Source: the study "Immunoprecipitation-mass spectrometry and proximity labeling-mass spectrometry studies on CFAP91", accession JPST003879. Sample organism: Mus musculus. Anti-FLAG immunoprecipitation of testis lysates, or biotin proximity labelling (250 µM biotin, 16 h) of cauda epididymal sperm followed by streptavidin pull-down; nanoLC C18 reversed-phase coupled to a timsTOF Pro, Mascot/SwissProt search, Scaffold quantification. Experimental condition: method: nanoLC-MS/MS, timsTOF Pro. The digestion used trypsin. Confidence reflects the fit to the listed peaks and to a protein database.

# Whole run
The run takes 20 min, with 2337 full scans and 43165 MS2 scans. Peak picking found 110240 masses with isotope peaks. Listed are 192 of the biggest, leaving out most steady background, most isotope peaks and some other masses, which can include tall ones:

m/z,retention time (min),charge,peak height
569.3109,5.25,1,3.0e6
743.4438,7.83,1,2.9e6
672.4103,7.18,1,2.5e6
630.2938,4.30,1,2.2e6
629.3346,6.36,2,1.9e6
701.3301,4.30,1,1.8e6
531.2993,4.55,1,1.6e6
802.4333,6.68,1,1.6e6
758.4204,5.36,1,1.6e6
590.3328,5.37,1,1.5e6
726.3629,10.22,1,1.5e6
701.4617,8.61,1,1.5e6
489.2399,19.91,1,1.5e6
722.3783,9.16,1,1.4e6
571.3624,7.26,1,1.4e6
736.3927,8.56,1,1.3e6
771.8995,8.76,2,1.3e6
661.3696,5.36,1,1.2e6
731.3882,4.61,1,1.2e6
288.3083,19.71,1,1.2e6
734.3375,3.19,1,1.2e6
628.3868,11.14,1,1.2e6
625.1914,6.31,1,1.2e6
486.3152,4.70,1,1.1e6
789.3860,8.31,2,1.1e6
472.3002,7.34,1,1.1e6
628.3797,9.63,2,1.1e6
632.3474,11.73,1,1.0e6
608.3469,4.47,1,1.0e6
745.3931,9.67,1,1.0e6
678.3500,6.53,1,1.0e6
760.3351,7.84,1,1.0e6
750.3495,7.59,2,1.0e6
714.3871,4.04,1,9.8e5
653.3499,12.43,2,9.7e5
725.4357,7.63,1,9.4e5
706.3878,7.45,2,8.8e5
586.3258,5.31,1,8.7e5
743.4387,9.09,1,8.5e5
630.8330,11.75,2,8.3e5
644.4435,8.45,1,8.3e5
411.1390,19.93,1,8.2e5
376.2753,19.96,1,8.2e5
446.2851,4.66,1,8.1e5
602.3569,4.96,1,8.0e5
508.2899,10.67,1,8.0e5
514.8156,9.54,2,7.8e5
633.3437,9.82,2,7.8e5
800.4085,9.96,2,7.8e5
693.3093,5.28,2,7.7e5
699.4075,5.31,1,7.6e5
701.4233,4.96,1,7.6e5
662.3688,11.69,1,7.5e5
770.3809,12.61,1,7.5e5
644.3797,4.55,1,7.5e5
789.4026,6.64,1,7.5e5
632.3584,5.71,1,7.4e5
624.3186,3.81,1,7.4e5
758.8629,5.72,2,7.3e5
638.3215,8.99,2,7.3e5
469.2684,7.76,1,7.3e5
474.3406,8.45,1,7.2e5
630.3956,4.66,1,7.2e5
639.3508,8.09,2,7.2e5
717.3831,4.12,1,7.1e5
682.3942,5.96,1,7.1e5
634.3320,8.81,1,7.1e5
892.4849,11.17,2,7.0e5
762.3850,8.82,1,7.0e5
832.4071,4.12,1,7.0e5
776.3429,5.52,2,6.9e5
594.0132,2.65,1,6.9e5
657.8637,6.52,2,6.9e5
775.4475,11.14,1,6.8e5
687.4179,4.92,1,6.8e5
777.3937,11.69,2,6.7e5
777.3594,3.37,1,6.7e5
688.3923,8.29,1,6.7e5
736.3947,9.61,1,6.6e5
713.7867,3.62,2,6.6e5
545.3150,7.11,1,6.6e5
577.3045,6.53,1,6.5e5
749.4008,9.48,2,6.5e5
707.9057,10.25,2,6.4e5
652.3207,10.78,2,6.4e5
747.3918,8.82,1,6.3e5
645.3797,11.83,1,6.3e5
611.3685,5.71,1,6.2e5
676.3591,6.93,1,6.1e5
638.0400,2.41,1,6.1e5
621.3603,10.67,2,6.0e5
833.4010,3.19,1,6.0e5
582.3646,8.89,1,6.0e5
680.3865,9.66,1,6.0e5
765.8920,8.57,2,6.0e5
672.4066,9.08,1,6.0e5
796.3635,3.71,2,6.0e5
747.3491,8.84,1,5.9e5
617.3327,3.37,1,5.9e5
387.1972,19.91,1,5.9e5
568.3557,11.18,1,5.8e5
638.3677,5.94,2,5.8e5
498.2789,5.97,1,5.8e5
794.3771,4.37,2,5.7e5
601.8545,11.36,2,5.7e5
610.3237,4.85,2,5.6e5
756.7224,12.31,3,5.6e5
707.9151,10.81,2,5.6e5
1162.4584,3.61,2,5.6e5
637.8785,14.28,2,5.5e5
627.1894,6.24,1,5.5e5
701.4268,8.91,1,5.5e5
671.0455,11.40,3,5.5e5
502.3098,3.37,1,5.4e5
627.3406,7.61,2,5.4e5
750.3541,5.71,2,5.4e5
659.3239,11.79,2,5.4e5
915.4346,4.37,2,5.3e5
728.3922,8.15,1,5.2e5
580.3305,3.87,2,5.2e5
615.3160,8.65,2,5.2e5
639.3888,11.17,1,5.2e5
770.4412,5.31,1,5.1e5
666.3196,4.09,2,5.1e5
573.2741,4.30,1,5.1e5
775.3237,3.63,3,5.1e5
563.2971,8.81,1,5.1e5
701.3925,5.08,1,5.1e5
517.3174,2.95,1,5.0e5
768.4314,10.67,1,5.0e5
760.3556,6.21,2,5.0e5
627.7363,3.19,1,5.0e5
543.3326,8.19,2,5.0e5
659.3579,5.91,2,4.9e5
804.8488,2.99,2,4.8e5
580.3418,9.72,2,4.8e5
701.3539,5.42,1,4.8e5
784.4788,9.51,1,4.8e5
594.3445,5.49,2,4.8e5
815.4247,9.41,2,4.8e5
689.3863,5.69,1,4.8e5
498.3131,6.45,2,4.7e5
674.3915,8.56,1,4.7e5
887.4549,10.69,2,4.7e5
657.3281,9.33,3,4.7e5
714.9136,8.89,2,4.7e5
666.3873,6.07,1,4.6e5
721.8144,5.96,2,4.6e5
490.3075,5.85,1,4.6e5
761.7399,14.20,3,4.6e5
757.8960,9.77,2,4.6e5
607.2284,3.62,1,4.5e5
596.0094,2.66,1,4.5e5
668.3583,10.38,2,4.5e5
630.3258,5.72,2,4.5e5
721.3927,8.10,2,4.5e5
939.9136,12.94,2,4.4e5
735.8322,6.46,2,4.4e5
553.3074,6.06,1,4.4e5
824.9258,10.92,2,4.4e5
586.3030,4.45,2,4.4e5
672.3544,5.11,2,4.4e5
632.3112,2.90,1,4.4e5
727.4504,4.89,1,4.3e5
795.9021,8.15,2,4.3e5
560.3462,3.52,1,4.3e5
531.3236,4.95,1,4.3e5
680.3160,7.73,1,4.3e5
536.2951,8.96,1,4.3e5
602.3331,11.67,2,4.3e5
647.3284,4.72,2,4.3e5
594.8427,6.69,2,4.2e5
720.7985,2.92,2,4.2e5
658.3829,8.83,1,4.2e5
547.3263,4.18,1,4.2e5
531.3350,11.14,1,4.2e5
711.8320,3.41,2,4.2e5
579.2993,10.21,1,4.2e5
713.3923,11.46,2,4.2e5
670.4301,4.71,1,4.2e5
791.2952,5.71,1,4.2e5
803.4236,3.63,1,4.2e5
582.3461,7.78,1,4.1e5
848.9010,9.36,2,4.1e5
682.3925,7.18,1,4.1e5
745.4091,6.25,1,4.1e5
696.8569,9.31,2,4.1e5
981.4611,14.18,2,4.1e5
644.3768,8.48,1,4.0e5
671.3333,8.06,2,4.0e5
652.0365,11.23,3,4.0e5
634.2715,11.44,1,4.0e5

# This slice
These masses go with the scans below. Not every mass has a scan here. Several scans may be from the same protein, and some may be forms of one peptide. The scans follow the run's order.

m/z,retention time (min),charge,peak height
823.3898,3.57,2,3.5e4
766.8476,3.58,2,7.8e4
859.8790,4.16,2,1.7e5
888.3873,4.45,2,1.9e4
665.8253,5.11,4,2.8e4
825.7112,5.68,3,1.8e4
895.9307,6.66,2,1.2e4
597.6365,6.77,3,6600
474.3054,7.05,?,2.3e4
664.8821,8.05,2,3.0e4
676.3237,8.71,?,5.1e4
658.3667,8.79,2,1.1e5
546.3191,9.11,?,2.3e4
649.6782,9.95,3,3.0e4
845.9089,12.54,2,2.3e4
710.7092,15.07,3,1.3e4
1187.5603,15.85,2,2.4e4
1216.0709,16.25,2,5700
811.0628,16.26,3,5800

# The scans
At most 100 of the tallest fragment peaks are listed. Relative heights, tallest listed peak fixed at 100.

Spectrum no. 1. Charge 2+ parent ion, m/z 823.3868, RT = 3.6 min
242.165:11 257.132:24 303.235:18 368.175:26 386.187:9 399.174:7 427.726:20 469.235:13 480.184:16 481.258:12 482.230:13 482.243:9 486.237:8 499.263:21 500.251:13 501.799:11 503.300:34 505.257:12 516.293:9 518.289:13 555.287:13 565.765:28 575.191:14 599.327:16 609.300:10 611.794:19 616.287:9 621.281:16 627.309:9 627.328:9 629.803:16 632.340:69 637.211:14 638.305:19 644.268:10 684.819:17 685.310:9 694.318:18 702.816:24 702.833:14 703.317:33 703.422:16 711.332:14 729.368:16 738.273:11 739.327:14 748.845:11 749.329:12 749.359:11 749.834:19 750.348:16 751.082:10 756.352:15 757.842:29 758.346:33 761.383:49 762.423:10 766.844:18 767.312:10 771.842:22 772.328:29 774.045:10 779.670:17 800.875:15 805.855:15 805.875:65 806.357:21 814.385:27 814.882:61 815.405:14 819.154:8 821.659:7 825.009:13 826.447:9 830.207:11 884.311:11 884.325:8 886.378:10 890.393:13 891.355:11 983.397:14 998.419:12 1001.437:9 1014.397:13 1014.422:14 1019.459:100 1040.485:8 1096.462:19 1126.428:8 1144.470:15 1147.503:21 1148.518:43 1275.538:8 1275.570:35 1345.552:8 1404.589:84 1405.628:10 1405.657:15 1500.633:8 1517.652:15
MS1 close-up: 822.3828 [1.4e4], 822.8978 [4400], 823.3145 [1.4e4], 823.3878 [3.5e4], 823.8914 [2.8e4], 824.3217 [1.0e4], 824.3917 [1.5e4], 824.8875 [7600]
Best candidate: LQEQQEEEEEARK
Confidence: almost certain
Annotation: y(4) = 503.30, y(5) = 632.34, y(6) = 761.38, y(8) = 1019.46, y(9) = 1147.50, y(10) = 1275.57, y(10)++ = 638.31, y(11)++ = 702.82, y(12)++ = 766.84, b(5) = 627.31, b(6) = 756.35, b(8) = 1014.42, b(12)++ = 750.35, y(8)-H2O = 1001.44, y(12)-H2O++ = 757.84, y(12)-NH3++ = 758.35, b(4)-NH3 = 482.23, b(5)-H2O = 609.30, b(6)-NH3 = 739.33, parent-H2O++ = 814.39, parent-NH3++ = 814.88, y(11)++ M+1 = 703.32

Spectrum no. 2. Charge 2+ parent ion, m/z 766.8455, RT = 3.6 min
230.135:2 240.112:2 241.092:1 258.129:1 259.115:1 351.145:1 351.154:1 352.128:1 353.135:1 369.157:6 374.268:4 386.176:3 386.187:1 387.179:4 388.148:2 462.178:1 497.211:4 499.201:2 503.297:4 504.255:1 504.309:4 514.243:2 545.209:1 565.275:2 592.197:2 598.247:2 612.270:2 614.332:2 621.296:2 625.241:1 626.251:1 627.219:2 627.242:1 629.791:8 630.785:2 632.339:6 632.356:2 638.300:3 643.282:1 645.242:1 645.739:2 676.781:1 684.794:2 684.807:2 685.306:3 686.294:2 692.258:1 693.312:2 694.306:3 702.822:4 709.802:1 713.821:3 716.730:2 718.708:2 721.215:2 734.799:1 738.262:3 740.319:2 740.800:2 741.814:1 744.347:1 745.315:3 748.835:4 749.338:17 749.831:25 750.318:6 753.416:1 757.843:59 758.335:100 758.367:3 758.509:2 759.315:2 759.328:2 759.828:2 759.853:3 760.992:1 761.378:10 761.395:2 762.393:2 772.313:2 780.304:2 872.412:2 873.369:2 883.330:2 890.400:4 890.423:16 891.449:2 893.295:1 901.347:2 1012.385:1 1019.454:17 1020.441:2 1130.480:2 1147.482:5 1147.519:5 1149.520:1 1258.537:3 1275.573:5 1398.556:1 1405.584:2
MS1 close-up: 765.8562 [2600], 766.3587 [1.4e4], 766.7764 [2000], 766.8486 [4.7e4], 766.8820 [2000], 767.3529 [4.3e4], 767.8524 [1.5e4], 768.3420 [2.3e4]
Against scan 1, this peptide measures about 113.08 Da lighter. The two peak together, so the shorter may have broken off the longer in the ion source. Recurring here: that scan's y(4), y(5), y(6), y(8), y(9), y(10), y(10)++ and y(11)++. Shifted by that mass: that scan's b(8) to 901.35 (b(7) here).
Best candidate: QEQQEEEEEARK
Confidence: almost certain
Annotation: y(4) = 503.30, y(5) = 632.34, y(6) = 761.38, y(7) = 890.42, y(8) = 1019.45, y(9) = 1147.52, y(10) = 1275.57, y(10)++ = 638.30, y(11)++ = 702.82, b(6) = 772.31, b(7) = 901.35, y(5)-H2O = 614.33, y(6)-NH3 = 744.35, y(7)-H2O = 872.41, y(9)-NH3 = 1130.48, y(10)-NH3 = 1258.54, y(10)-NH3++ = 629.79, y(11)-NH3++ = 694.31, b(5)-NH3 = 626.25, b(7)-H2O = 883.33, b(8)-H2O = 1012.39, b(11)-H2O++ = 684.79, parent-H2O++ = 757.84, parent-NH3++ = 758.34

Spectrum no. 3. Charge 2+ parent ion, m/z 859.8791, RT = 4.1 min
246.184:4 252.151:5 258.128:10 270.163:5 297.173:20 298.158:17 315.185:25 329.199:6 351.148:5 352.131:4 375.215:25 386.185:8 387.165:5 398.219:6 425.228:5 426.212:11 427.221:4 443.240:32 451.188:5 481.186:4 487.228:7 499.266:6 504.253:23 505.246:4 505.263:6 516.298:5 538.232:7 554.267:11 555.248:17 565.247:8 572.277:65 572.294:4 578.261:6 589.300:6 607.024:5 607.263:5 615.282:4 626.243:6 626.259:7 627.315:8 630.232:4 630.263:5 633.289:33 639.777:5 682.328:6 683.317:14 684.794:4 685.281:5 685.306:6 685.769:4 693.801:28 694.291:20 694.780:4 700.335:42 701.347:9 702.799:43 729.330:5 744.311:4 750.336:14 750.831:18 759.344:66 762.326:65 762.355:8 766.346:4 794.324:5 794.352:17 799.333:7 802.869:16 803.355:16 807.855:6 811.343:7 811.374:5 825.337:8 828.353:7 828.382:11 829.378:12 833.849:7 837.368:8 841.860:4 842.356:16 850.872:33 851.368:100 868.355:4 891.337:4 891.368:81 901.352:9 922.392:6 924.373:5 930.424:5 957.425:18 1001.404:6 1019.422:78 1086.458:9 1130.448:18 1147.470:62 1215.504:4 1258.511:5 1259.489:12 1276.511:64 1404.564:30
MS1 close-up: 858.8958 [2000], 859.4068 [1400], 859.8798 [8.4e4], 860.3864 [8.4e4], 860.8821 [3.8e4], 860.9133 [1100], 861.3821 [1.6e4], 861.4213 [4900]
Best candidate: NSLQEQQEEEEEAR
Confidence: almost certain
Annotation: y(5) = 633.29, y(6) = 762.33, y(7) = 891.37, y(8) = 1019.42, y(9) = 1147.47, y(10) = 1276.51, y(11) = 1404.56, y(11)++ = 702.80, y(12)++ = 759.34, y(13)++ = 802.87, b(5) = 572.28, b(6) = 700.34, b(7) = 828.38, b(8) = 957.43, b(9) = 1086.46, b(10) = 1215.50, y(5)-H2O = 615.28, y(6)-H2O = 744.31, y(8)-H2O = 1001.40, y(9)-NH3 = 1130.45, y(9)-H2O++ = 565.25, y(10)-H2O = 1258.51, y(10)-NH3 = 1259.49, y(10)-NH3++ = 630.26, y(11)-H2O++ = 693.80, y(11)-NH3++ = 694.29, y(12)-H2O++ = 750.34, y(12)-NH3++ = 750.83, y(13)-NH3++ = 794.35, b(5)-H2O = 554.27, b(5)-NH3 = 555.25, b(6)-H2O = 682.33, b(7)-NH3 = 811.34, parent-H2O++ = 850.87, parent-NH3++ = 851.37

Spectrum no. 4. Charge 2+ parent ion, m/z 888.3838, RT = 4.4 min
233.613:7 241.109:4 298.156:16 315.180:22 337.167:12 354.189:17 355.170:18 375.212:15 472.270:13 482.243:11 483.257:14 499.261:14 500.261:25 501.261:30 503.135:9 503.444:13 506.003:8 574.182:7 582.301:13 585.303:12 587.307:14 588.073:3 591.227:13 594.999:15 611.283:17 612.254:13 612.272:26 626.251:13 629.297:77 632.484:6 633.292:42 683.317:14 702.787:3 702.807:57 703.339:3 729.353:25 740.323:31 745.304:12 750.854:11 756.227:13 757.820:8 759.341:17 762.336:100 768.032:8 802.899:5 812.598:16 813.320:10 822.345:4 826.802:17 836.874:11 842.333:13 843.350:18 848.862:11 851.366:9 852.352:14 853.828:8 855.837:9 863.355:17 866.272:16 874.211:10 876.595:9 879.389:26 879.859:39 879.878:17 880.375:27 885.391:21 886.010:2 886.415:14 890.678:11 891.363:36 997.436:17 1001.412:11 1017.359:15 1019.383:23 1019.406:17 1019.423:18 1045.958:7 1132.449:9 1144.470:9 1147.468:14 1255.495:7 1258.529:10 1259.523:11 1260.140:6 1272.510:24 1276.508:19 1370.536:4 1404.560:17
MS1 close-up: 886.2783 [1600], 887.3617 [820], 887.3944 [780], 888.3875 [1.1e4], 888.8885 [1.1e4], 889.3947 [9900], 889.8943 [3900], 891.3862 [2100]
Best candidate: [Carbamidomethyl]-NSLQEQQEEEEEAR
Confidence: less likely
Annotation: y(5) = 633.29, y(6) = 762.34, y(7) = 891.36, y(8) = 1019.42, y(9) = 1147.47, y(10) = 1276.51, y(11) = 1404.56, y(11)++ = 702.81, y(12)++ = 759.34, b(5) = 629.30, b(7) = 885.39, b(10) = 1272.51, y(6)-NH3 = 745.30, y(8)-H2O = 1001.41, y(10)-H2O = 1258.53, y(10)-NH3 = 1259.52, b(4)-H2O = 482.24, b(5)-H2O = 611.28, b(5)-NH3 = 612.25, b(6)-NH3 = 740.32, b(8)-NH3 = 997.44, b(10)-NH3 = 1255.50, parent-H2O++ = 879.39, parent-NH3++ = 879.88, parent-NH3++ M+1 = 880.38

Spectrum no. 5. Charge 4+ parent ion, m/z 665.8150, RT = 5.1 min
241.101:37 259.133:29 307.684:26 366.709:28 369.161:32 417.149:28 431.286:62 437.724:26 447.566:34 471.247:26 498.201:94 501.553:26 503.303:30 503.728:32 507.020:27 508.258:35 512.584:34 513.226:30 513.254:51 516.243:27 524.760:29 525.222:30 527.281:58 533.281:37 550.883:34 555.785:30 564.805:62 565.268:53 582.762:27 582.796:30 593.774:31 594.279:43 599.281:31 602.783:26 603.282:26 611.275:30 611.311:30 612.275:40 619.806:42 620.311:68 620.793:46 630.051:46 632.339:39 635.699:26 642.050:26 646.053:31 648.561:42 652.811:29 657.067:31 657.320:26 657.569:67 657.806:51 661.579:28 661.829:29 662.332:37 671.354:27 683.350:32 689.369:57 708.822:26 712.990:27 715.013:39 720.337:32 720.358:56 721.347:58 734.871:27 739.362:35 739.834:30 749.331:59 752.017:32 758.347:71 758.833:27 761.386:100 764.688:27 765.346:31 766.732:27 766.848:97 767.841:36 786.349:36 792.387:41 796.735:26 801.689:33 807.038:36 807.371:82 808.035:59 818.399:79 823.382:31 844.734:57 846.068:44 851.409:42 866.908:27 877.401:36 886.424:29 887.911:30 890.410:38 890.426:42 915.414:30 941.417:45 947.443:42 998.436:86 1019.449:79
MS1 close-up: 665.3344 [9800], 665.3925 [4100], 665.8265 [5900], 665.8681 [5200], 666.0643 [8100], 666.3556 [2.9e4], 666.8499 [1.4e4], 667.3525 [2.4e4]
Relative to scan 1, the neutral mass is about 1014.47 Da heavier. Shared peaks include that scan's y(4), y(5), y(6), y(8) and y(12)++.
Best candidate: [Carbamidomethyl]-QLEEEKNSLQEQQEEEEEARK
Confidence: about even
Competing matches: QLEEEK[Carbamidomethyl]NSLQEQQEEEEEARK - less likely
Localization is not certain.
Annotation for the leading candidate: y(4) = 503.30, y(5) = 632.34, y(6) = 761.39, y(7) = 890.43, y(8) = 1019.45, y(12)++ = 766.85, y(13)++ = 823.38, y(14)++ = 866.91, y(9)-H2O++ = 565.27, y(15)-NH3++ = 915.41, b(8)-NH3 = 998.44, b(9)-H2O++ = 555.79, b(10)-H2O++ = 619.81, b(14)-NH3++ = 877.40, b(15)-H2O++ = 941.42

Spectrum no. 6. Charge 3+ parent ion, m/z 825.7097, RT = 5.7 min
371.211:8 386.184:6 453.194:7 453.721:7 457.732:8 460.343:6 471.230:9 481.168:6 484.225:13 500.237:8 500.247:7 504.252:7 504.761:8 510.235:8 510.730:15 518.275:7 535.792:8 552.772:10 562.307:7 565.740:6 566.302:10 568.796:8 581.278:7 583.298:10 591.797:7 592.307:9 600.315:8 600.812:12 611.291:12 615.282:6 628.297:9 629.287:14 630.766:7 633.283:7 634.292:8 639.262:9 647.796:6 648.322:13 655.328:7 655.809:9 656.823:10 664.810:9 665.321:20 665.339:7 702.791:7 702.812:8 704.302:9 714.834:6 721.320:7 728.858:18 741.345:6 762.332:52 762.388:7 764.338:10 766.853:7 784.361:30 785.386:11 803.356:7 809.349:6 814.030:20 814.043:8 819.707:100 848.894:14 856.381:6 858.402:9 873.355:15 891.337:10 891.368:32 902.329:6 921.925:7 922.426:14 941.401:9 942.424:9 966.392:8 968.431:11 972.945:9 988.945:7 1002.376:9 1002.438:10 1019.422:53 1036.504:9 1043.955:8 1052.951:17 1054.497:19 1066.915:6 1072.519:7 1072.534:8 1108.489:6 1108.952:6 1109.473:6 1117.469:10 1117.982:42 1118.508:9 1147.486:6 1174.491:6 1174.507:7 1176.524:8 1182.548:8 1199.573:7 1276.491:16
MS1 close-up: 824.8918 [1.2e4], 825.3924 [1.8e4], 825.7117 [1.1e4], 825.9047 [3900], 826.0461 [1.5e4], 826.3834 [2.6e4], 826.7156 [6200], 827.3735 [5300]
Compared with scan 3, this peptide measures about 756.36 Da heavier. The peaks in common include that scan's y(5), y(6), y(7), y(8), y(9) and y(11)++.
Best candidate: QLEEEKNSLQEQQEEEEEAR
Confidence: almost certain
Annotation: y(5) = 633.28, y(6) = 762.33, y(7) = 891.37, y(8) = 1019.42, y(9) = 1147.49, y(11)++ = 702.79, y(17)++ = 1052.95, y(18)++ = 1117.47, b(4) = 500.24, b(5) = 629.29, b(10) = 1199.57, b(11)++ = 664.81, b(12)++ = 728.86, b(15)++ = 921.93, y(5)-H2O = 615.28, y(7)-H2O = 873.36, y(9)-NH3++ = 565.74, y(17)-H2O++ = 1043.96, y(18)-H2O++ = 1108.49, b(9)-NH3 = 1054.50, b(10)-NH3 = 1182.55, b(10)-NH3++ = 591.80, b(11)-H2O++ = 655.81, b(13)-NH3++ = 784.36, b(14)-NH3++ = 848.89, parent-H2O+++ = 819.71, b(15)++ M+1 = 922.43

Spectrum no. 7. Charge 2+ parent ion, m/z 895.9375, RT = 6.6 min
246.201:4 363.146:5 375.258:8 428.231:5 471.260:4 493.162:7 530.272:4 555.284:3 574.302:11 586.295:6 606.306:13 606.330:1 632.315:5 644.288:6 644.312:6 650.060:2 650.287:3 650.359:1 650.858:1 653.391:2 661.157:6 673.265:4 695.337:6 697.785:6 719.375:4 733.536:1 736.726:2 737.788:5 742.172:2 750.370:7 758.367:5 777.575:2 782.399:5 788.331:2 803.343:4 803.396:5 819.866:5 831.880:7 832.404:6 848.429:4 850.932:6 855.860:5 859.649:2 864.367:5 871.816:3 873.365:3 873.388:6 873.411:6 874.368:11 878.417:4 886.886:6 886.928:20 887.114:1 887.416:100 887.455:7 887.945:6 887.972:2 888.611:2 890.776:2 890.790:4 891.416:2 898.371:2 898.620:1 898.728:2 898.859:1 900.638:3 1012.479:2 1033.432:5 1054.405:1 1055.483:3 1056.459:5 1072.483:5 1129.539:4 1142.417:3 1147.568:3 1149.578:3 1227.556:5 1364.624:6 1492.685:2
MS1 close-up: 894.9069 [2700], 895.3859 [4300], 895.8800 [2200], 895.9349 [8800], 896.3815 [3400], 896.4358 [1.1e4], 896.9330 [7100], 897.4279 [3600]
Best candidate: unassigned

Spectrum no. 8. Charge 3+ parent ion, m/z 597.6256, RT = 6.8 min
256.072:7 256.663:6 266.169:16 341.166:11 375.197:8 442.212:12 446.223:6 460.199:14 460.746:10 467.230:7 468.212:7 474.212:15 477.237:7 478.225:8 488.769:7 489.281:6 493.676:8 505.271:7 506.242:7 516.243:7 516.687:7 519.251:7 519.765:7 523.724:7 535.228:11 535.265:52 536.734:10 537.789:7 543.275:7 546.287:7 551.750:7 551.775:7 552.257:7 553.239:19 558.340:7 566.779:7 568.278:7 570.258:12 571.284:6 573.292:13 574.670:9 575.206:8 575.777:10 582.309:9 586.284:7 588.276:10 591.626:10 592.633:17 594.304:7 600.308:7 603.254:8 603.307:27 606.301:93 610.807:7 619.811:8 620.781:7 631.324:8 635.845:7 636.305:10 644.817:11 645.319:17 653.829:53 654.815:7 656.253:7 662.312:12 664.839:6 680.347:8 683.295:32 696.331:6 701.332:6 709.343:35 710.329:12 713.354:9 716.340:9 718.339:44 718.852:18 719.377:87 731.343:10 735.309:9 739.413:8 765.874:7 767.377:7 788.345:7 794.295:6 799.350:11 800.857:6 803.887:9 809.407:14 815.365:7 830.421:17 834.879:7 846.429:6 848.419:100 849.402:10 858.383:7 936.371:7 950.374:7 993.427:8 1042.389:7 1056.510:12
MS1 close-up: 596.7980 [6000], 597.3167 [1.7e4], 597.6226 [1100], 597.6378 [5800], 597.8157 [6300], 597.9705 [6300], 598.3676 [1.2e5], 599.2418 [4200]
Best candidate: [Carbamidomethyl]-QGLETDNKELAC[Carbamidomethyl]EVK
Confidence: less likely
Annotation: y(4) = 535.27, y(5) = 606.30, y(6) = 719.38, y(7) = 848.42, y(8)++ = 488.77, y(10)++ = 603.31, y(11)++ = 653.83, y(12)++ = 718.34, b(5) = 586.28, b(6) = 701.33, b(7) = 815.37, y(5)-H2O = 588.28, y(7)-H2O = 830.42, y(10)-H2O++ = 594.30, y(11)-H2O++ = 644.82, y(11)-NH3++ = 645.32, y(12)-H2O++ = 709.34, y(13)-H2O++ = 765.87, b(4)-H2O = 467.23, b(4)-NH3 = 468.21, b(5)-H2O = 568.28, b(6)-H2O = 683.30, b(11)-H2O++ = 619.81, parent-H2O+++ = 591.63, internal ELAC[Carbamidomethyl] = 474.21

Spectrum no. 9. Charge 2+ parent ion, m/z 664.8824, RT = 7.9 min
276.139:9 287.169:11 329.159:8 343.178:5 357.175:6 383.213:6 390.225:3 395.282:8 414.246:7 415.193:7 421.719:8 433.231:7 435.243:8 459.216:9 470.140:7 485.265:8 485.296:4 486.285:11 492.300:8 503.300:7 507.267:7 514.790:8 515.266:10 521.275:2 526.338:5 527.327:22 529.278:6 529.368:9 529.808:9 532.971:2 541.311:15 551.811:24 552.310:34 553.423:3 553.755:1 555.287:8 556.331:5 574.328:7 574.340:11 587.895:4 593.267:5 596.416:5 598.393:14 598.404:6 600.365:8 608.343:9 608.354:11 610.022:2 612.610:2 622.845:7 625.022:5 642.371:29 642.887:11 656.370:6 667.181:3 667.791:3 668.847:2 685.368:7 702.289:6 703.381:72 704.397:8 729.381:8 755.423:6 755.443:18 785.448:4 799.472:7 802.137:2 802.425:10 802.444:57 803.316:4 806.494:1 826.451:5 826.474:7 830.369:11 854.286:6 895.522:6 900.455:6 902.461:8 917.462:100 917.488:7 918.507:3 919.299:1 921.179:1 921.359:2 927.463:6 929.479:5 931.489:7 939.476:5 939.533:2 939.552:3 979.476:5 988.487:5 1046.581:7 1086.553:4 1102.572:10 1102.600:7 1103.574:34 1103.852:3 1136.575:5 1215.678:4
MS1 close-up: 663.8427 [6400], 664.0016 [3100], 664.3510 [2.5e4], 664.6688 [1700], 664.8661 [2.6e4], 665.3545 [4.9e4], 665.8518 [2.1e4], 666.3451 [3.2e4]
Best candidate: LLK[Carbamidomethyl]DVEALSQR
Confidence: more likely than not
Annotation: y(4) = 503.30, y(5) = 574.33, y(6) = 703.38, y(7) = 802.44, y(8) = 917.46, y(9) = 1102.57, y(10) = 1215.68, y(10)++ = 608.34, b(4) = 527.33, b(6) = 755.42, b(7) = 826.47, b(8) = 939.55, y(5)-H2O = 556.33, y(6)-H2O = 685.37, y(8)-NH3 = 900.46, parent-NH3++ = 656.37

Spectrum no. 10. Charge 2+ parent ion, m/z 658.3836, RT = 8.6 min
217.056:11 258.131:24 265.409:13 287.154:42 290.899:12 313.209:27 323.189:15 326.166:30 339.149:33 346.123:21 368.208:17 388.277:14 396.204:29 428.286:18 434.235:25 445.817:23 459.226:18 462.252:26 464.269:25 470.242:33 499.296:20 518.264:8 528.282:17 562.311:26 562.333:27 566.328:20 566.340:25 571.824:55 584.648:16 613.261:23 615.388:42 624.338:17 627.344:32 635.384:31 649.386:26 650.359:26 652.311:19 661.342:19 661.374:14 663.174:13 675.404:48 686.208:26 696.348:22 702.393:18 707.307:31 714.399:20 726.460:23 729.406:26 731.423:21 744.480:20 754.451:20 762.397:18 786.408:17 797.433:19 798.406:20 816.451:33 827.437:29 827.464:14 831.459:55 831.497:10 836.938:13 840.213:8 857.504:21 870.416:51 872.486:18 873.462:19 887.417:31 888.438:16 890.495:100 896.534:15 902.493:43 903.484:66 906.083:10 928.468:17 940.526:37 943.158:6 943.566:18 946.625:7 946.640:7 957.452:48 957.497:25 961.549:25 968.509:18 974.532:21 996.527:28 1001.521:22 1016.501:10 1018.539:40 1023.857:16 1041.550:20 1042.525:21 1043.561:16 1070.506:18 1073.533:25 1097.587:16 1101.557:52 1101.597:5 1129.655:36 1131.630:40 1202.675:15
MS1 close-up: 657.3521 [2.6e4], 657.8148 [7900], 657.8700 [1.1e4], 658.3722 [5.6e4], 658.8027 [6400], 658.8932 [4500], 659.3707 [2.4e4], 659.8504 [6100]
Best candidate: LALQSQLADTKK
Confidence: almost certain
Annotation: y(5) = 562.31, y(6) = 675.40, y(8) = 890.50, y(9) = 1018.54, y(10) = 1131.63, y(10)++ = 566.33, y(11) = 1202.68, b(7) = 754.45, b(9) = 940.53, b(10) = 1041.55, y(8)-H2O = 872.49, y(8)-NH3 = 873.46, y(9)-NH3 = 1001.52, b(6)-NH3 = 624.34, parent-H2O++ = 649.39

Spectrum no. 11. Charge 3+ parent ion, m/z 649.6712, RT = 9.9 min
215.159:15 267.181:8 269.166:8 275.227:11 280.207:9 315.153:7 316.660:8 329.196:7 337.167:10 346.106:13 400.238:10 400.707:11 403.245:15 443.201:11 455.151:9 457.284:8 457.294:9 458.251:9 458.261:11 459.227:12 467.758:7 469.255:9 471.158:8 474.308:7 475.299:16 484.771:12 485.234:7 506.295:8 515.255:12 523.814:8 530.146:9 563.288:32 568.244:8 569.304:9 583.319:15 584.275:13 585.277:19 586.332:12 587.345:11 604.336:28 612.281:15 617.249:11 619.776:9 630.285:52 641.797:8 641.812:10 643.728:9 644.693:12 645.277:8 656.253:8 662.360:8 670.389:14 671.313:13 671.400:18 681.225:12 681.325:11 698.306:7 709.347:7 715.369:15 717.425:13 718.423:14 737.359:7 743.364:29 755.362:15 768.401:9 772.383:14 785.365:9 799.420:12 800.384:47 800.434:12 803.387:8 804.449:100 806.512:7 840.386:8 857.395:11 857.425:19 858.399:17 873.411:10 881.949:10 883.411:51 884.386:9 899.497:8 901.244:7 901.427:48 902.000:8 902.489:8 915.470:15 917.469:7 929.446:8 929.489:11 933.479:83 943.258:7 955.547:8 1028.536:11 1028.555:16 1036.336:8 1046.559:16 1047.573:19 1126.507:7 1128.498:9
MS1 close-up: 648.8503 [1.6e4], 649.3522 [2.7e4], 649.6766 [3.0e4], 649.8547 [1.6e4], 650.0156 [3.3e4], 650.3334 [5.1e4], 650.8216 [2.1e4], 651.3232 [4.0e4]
Best candidate: [Carbamidomethyl]-KVDDDLGTIESLEEAKK
Confidence: less likely
Competing matches: KVD[Carbamidomethyl]DDLGTIESLEEAKK - less likely; KVDD[Carbamidomethyl]DLGTIESLEEAKK - less likely; K[Carbamidomethyl]VDDDLGTIESLEEAKK - less likely
Localization is not certain.
Annotation for the leading candidate: y(4) = 475.30, y(5) = 604.34, y(6) = 717.43, y(7) = 804.45, y(8) = 933.48, y(9) = 1046.56, b(4) = 515.26, b(5) = 630.29, b(6) = 743.36, b(7) = 800.38, b(8) = 901.43, y(4)-H2O = 457.28, y(4)-NH3 = 458.26, y(5)-H2O = 586.33, y(8)-H2O = 915.47, y(8)-H2O++ = 458.25, y(9)-H2O = 1028.56, b(2)-H2O = 267.18, b(8)-H2O = 883.41, b(8)-NH3 = 884.39, b(10)-NH3 = 1126.51, b(10)-H2O++ = 563.29, a(6) = 715.37

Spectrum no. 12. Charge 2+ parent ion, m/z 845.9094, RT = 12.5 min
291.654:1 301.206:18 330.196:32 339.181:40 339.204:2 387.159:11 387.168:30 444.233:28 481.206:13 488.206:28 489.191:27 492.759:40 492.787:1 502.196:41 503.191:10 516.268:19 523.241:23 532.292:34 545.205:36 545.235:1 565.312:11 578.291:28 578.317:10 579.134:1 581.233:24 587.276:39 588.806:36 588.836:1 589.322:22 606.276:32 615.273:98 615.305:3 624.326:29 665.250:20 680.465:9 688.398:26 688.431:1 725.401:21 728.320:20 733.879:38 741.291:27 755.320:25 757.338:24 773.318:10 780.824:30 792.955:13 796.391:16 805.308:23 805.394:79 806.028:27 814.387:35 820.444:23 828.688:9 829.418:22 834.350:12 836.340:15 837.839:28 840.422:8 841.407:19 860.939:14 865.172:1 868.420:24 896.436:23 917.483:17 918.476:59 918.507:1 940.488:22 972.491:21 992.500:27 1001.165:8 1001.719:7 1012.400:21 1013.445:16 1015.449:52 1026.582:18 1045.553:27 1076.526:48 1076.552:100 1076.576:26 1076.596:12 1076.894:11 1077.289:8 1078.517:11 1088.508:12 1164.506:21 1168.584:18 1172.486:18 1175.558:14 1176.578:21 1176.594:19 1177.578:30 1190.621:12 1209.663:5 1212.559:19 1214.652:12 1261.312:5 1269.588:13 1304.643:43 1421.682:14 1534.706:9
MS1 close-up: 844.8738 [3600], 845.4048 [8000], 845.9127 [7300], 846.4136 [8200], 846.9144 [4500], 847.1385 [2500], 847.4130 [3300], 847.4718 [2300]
Best candidate: [Carbamidomethyl]-VDDDLGTIESLEEAK
Confidence: highly likely
Annotation: y(5) = 589.32, y(7) = 805.39, y(8) = 918.48, y(10) = 1076.55, y(12) = 1304.64, y(14) = 1534.71, b(5) = 615.27, b(7) = 773.32, b(9) = 1015.45, b(7)-H2O = 755.32, b(8)-H2O = 868.42

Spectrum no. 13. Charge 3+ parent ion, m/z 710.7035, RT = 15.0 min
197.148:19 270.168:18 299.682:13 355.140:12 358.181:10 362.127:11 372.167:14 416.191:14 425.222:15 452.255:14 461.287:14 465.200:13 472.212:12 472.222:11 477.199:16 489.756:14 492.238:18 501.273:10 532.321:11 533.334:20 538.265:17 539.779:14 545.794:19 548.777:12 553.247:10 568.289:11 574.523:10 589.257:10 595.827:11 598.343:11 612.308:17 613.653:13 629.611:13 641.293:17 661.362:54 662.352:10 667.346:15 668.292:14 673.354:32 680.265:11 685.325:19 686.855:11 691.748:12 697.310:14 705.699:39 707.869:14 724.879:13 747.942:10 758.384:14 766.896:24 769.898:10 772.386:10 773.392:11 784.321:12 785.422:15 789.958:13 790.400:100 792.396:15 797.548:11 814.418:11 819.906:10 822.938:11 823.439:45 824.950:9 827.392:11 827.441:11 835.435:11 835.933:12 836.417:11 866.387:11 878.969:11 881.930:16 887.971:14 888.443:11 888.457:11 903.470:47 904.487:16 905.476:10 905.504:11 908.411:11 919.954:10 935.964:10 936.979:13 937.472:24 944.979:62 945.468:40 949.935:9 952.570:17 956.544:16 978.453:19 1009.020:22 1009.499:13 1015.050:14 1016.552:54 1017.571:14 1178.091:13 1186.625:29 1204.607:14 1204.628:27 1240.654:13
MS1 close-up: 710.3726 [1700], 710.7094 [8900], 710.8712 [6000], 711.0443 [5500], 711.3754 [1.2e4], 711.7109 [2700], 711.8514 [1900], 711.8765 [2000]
Best candidate: LQNELDNVSTLLEEAE[Carbamidomethyl]KK
Confidence: about even
Competing matches: LQNELDNVSTLLEEAEK[Carbamidomethyl]K - less likely; LQNELDNVSTLLEE[Carbamidomethyl]AEKK - less likely
Localization is not certain.
Annotation for the leading candidate: y(5) = 661.36, y(6) = 790.40, y(7) = 903.47, y(8) = 1016.55, y(10) = 1204.63, y(13)++ = 766.90, y(14)++ = 823.44, y(15)++ = 887.97, y(16)++ = 944.98, y(17)++ = 1009.02, b(7) = 827.39, y(6)-H2O = 772.39, y(10)-H2O = 1186.63, y(13)-NH3++ = 758.38, y(14)-H2O++ = 814.42, y(15)-H2O++ = 878.97, y(16)-H2O++ = 935.96

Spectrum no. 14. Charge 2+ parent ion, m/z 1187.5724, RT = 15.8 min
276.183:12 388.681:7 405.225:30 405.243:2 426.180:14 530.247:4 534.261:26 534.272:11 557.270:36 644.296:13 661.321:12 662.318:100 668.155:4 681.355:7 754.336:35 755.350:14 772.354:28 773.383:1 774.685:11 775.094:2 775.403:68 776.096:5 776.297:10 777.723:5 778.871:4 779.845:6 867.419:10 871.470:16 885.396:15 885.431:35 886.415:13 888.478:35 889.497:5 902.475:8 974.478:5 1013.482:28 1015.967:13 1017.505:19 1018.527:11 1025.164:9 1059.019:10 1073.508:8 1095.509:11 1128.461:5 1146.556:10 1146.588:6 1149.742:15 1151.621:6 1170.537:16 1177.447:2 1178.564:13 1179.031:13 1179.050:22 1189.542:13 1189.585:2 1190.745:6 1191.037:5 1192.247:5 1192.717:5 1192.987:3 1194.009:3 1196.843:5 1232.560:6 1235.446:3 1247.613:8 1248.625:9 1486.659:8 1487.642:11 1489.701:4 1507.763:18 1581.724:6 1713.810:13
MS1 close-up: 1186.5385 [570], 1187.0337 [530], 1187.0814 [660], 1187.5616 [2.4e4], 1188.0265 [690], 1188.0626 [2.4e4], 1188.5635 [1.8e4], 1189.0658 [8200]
Best candidate: DAAGLESQLQDTQELLQEETR
Confidence: almost certain
Annotation: y(4) = 534.26, y(5) = 662.32, y(6) = 775.40, y(7) = 888.48, y(8) = 1017.51, y(12) = 1489.70, y(18)++ = 1059.02, b(7) = 644.30, b(8) = 772.35, b(9) = 885.43, b(10) = 1013.48, b(14) = 1486.66, y(14)-NH3 = 1713.81, b(8)-H2O = 754.34, b(9)-H2O = 867.42, b(15)-H2O = 1581.72, parent-H2O++ = 1178.56, parent-NH3++ = 1179.05

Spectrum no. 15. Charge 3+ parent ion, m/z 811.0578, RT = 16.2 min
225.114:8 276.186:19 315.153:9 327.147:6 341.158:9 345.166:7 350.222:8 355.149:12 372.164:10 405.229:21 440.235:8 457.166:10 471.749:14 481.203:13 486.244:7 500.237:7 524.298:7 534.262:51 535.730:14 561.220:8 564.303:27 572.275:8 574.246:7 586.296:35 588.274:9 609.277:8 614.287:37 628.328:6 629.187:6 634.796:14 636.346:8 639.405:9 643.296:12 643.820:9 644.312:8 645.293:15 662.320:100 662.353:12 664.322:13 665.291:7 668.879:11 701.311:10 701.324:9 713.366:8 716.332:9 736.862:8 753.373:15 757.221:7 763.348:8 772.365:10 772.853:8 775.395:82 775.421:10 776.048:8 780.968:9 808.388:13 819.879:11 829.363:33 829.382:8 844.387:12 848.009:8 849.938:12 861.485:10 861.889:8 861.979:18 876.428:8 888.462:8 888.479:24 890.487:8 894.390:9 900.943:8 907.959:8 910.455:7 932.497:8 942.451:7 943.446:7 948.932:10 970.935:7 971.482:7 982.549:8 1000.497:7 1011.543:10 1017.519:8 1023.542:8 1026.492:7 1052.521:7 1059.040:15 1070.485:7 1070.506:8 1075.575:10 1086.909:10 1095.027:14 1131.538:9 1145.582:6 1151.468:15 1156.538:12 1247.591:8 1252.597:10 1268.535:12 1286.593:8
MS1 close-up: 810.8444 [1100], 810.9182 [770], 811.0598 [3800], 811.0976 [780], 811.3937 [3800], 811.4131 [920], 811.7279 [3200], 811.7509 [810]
Relative to scan 14, this peptide measures about 57.02 Da heavier. Recurring here: scan 14's y(4), y(5), y(6), y(7), y(8) and y(18)++. Moved by the same mass: that scan's b(7) to 701.31, b(8) to 829.36, b(9) to 942.45, b(10) to 1070.51.
Best candidate: [Carbamidomethyl]-DAAGLESQLQDTQELLQEETR
Confidence: about even
Annotation: y(4) = 534.26, y(5) = 662.32, y(6) = 775.40, y(7) = 888.48, y(8) = 1017.52, y(9) = 1145.58, y(18)++ = 1059.04, b(6) = 614.29, b(7) = 701.31, b(8) = 829.36, b(9) = 942.45, b(10) = 1070.51, b(12) = 1286.59, y(5)-H2O = 644.31, y(5)-NH3 = 645.29, y(8)-NH3 = 1000.50, y(15)-NH3++ = 900.94, b(10)-H2O = 1052.52, internal LQEE = 500.24

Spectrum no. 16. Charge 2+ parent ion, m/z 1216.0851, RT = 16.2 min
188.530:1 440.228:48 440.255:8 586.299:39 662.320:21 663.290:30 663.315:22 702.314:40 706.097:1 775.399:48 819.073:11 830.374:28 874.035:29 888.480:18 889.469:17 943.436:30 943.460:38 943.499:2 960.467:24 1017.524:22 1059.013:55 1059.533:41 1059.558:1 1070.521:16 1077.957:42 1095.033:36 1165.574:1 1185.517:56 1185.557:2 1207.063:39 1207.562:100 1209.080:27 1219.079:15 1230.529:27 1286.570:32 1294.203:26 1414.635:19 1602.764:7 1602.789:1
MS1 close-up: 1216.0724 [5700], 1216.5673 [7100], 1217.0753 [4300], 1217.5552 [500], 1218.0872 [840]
Best candidate: no peptide assigned

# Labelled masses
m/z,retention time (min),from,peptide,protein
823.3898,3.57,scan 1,LQEQQEEEEEARK,Myh10
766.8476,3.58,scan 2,QEQQEEEEEARK,Myh10
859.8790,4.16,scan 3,NSLQEQQEEEEEAR,Myh10
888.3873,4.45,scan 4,[Carbamidomethyl]-NSLQEQQEEEEEAR (only a guess),"Myh10, if the peptide is right"
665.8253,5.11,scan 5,[Carbamidomethyl]-QLEEEKNSLQEQQEEEEEARK (uncertain),"Myh10, if the peptide is right"
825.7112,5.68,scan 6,QLEEEKNSLQEQQEEEEEAR,Myh10
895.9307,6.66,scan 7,unlabelled,-
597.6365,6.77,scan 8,[Carbamidomethyl]-QGLETDNKELAC[Carbamidomethyl]EVK (only a guess),"Myh10, if the peptide is right"
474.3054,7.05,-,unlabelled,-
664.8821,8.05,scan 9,LLK[Carbamidomethyl]DVEALSQR (uncertain),"Myh10, if the peptide is right"
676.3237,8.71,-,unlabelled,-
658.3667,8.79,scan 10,LALQSQLADTKK,Myh10
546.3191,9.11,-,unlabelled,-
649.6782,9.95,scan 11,[Carbamidomethyl]-KVDDDLGTIESLEEAKK (only a guess),"Myh10, if the peptide is right"
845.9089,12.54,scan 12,[Carbamidomethyl]-VDDDLGTIESLEEAK,Myh10
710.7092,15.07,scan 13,LQNELDNVSTLLEEAE[Carbamidomethyl]KK (only a guess),"Myh10, if the peptide is right"
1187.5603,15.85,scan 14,DAAGLESQLQDTQELLQEETR,Myh10
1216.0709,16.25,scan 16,unlabelled,-
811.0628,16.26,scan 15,[Carbamidomethyl]-DAAGLESQLQDTQELLQEETR (uncertain),"Myh10, if the peptide is right"

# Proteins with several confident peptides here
- Scans 1, 2, 3, 6, 10, 12 and 14: 7 peptides of Myosin-10 (Myh10, Q61879). These scans cover residues 1309-1329, 1340-1360, 1367-1378 and 1380-1394 of its 1976 residues. Scans 4, 5, 8, 9, 11, 13 and 15 may belong here too.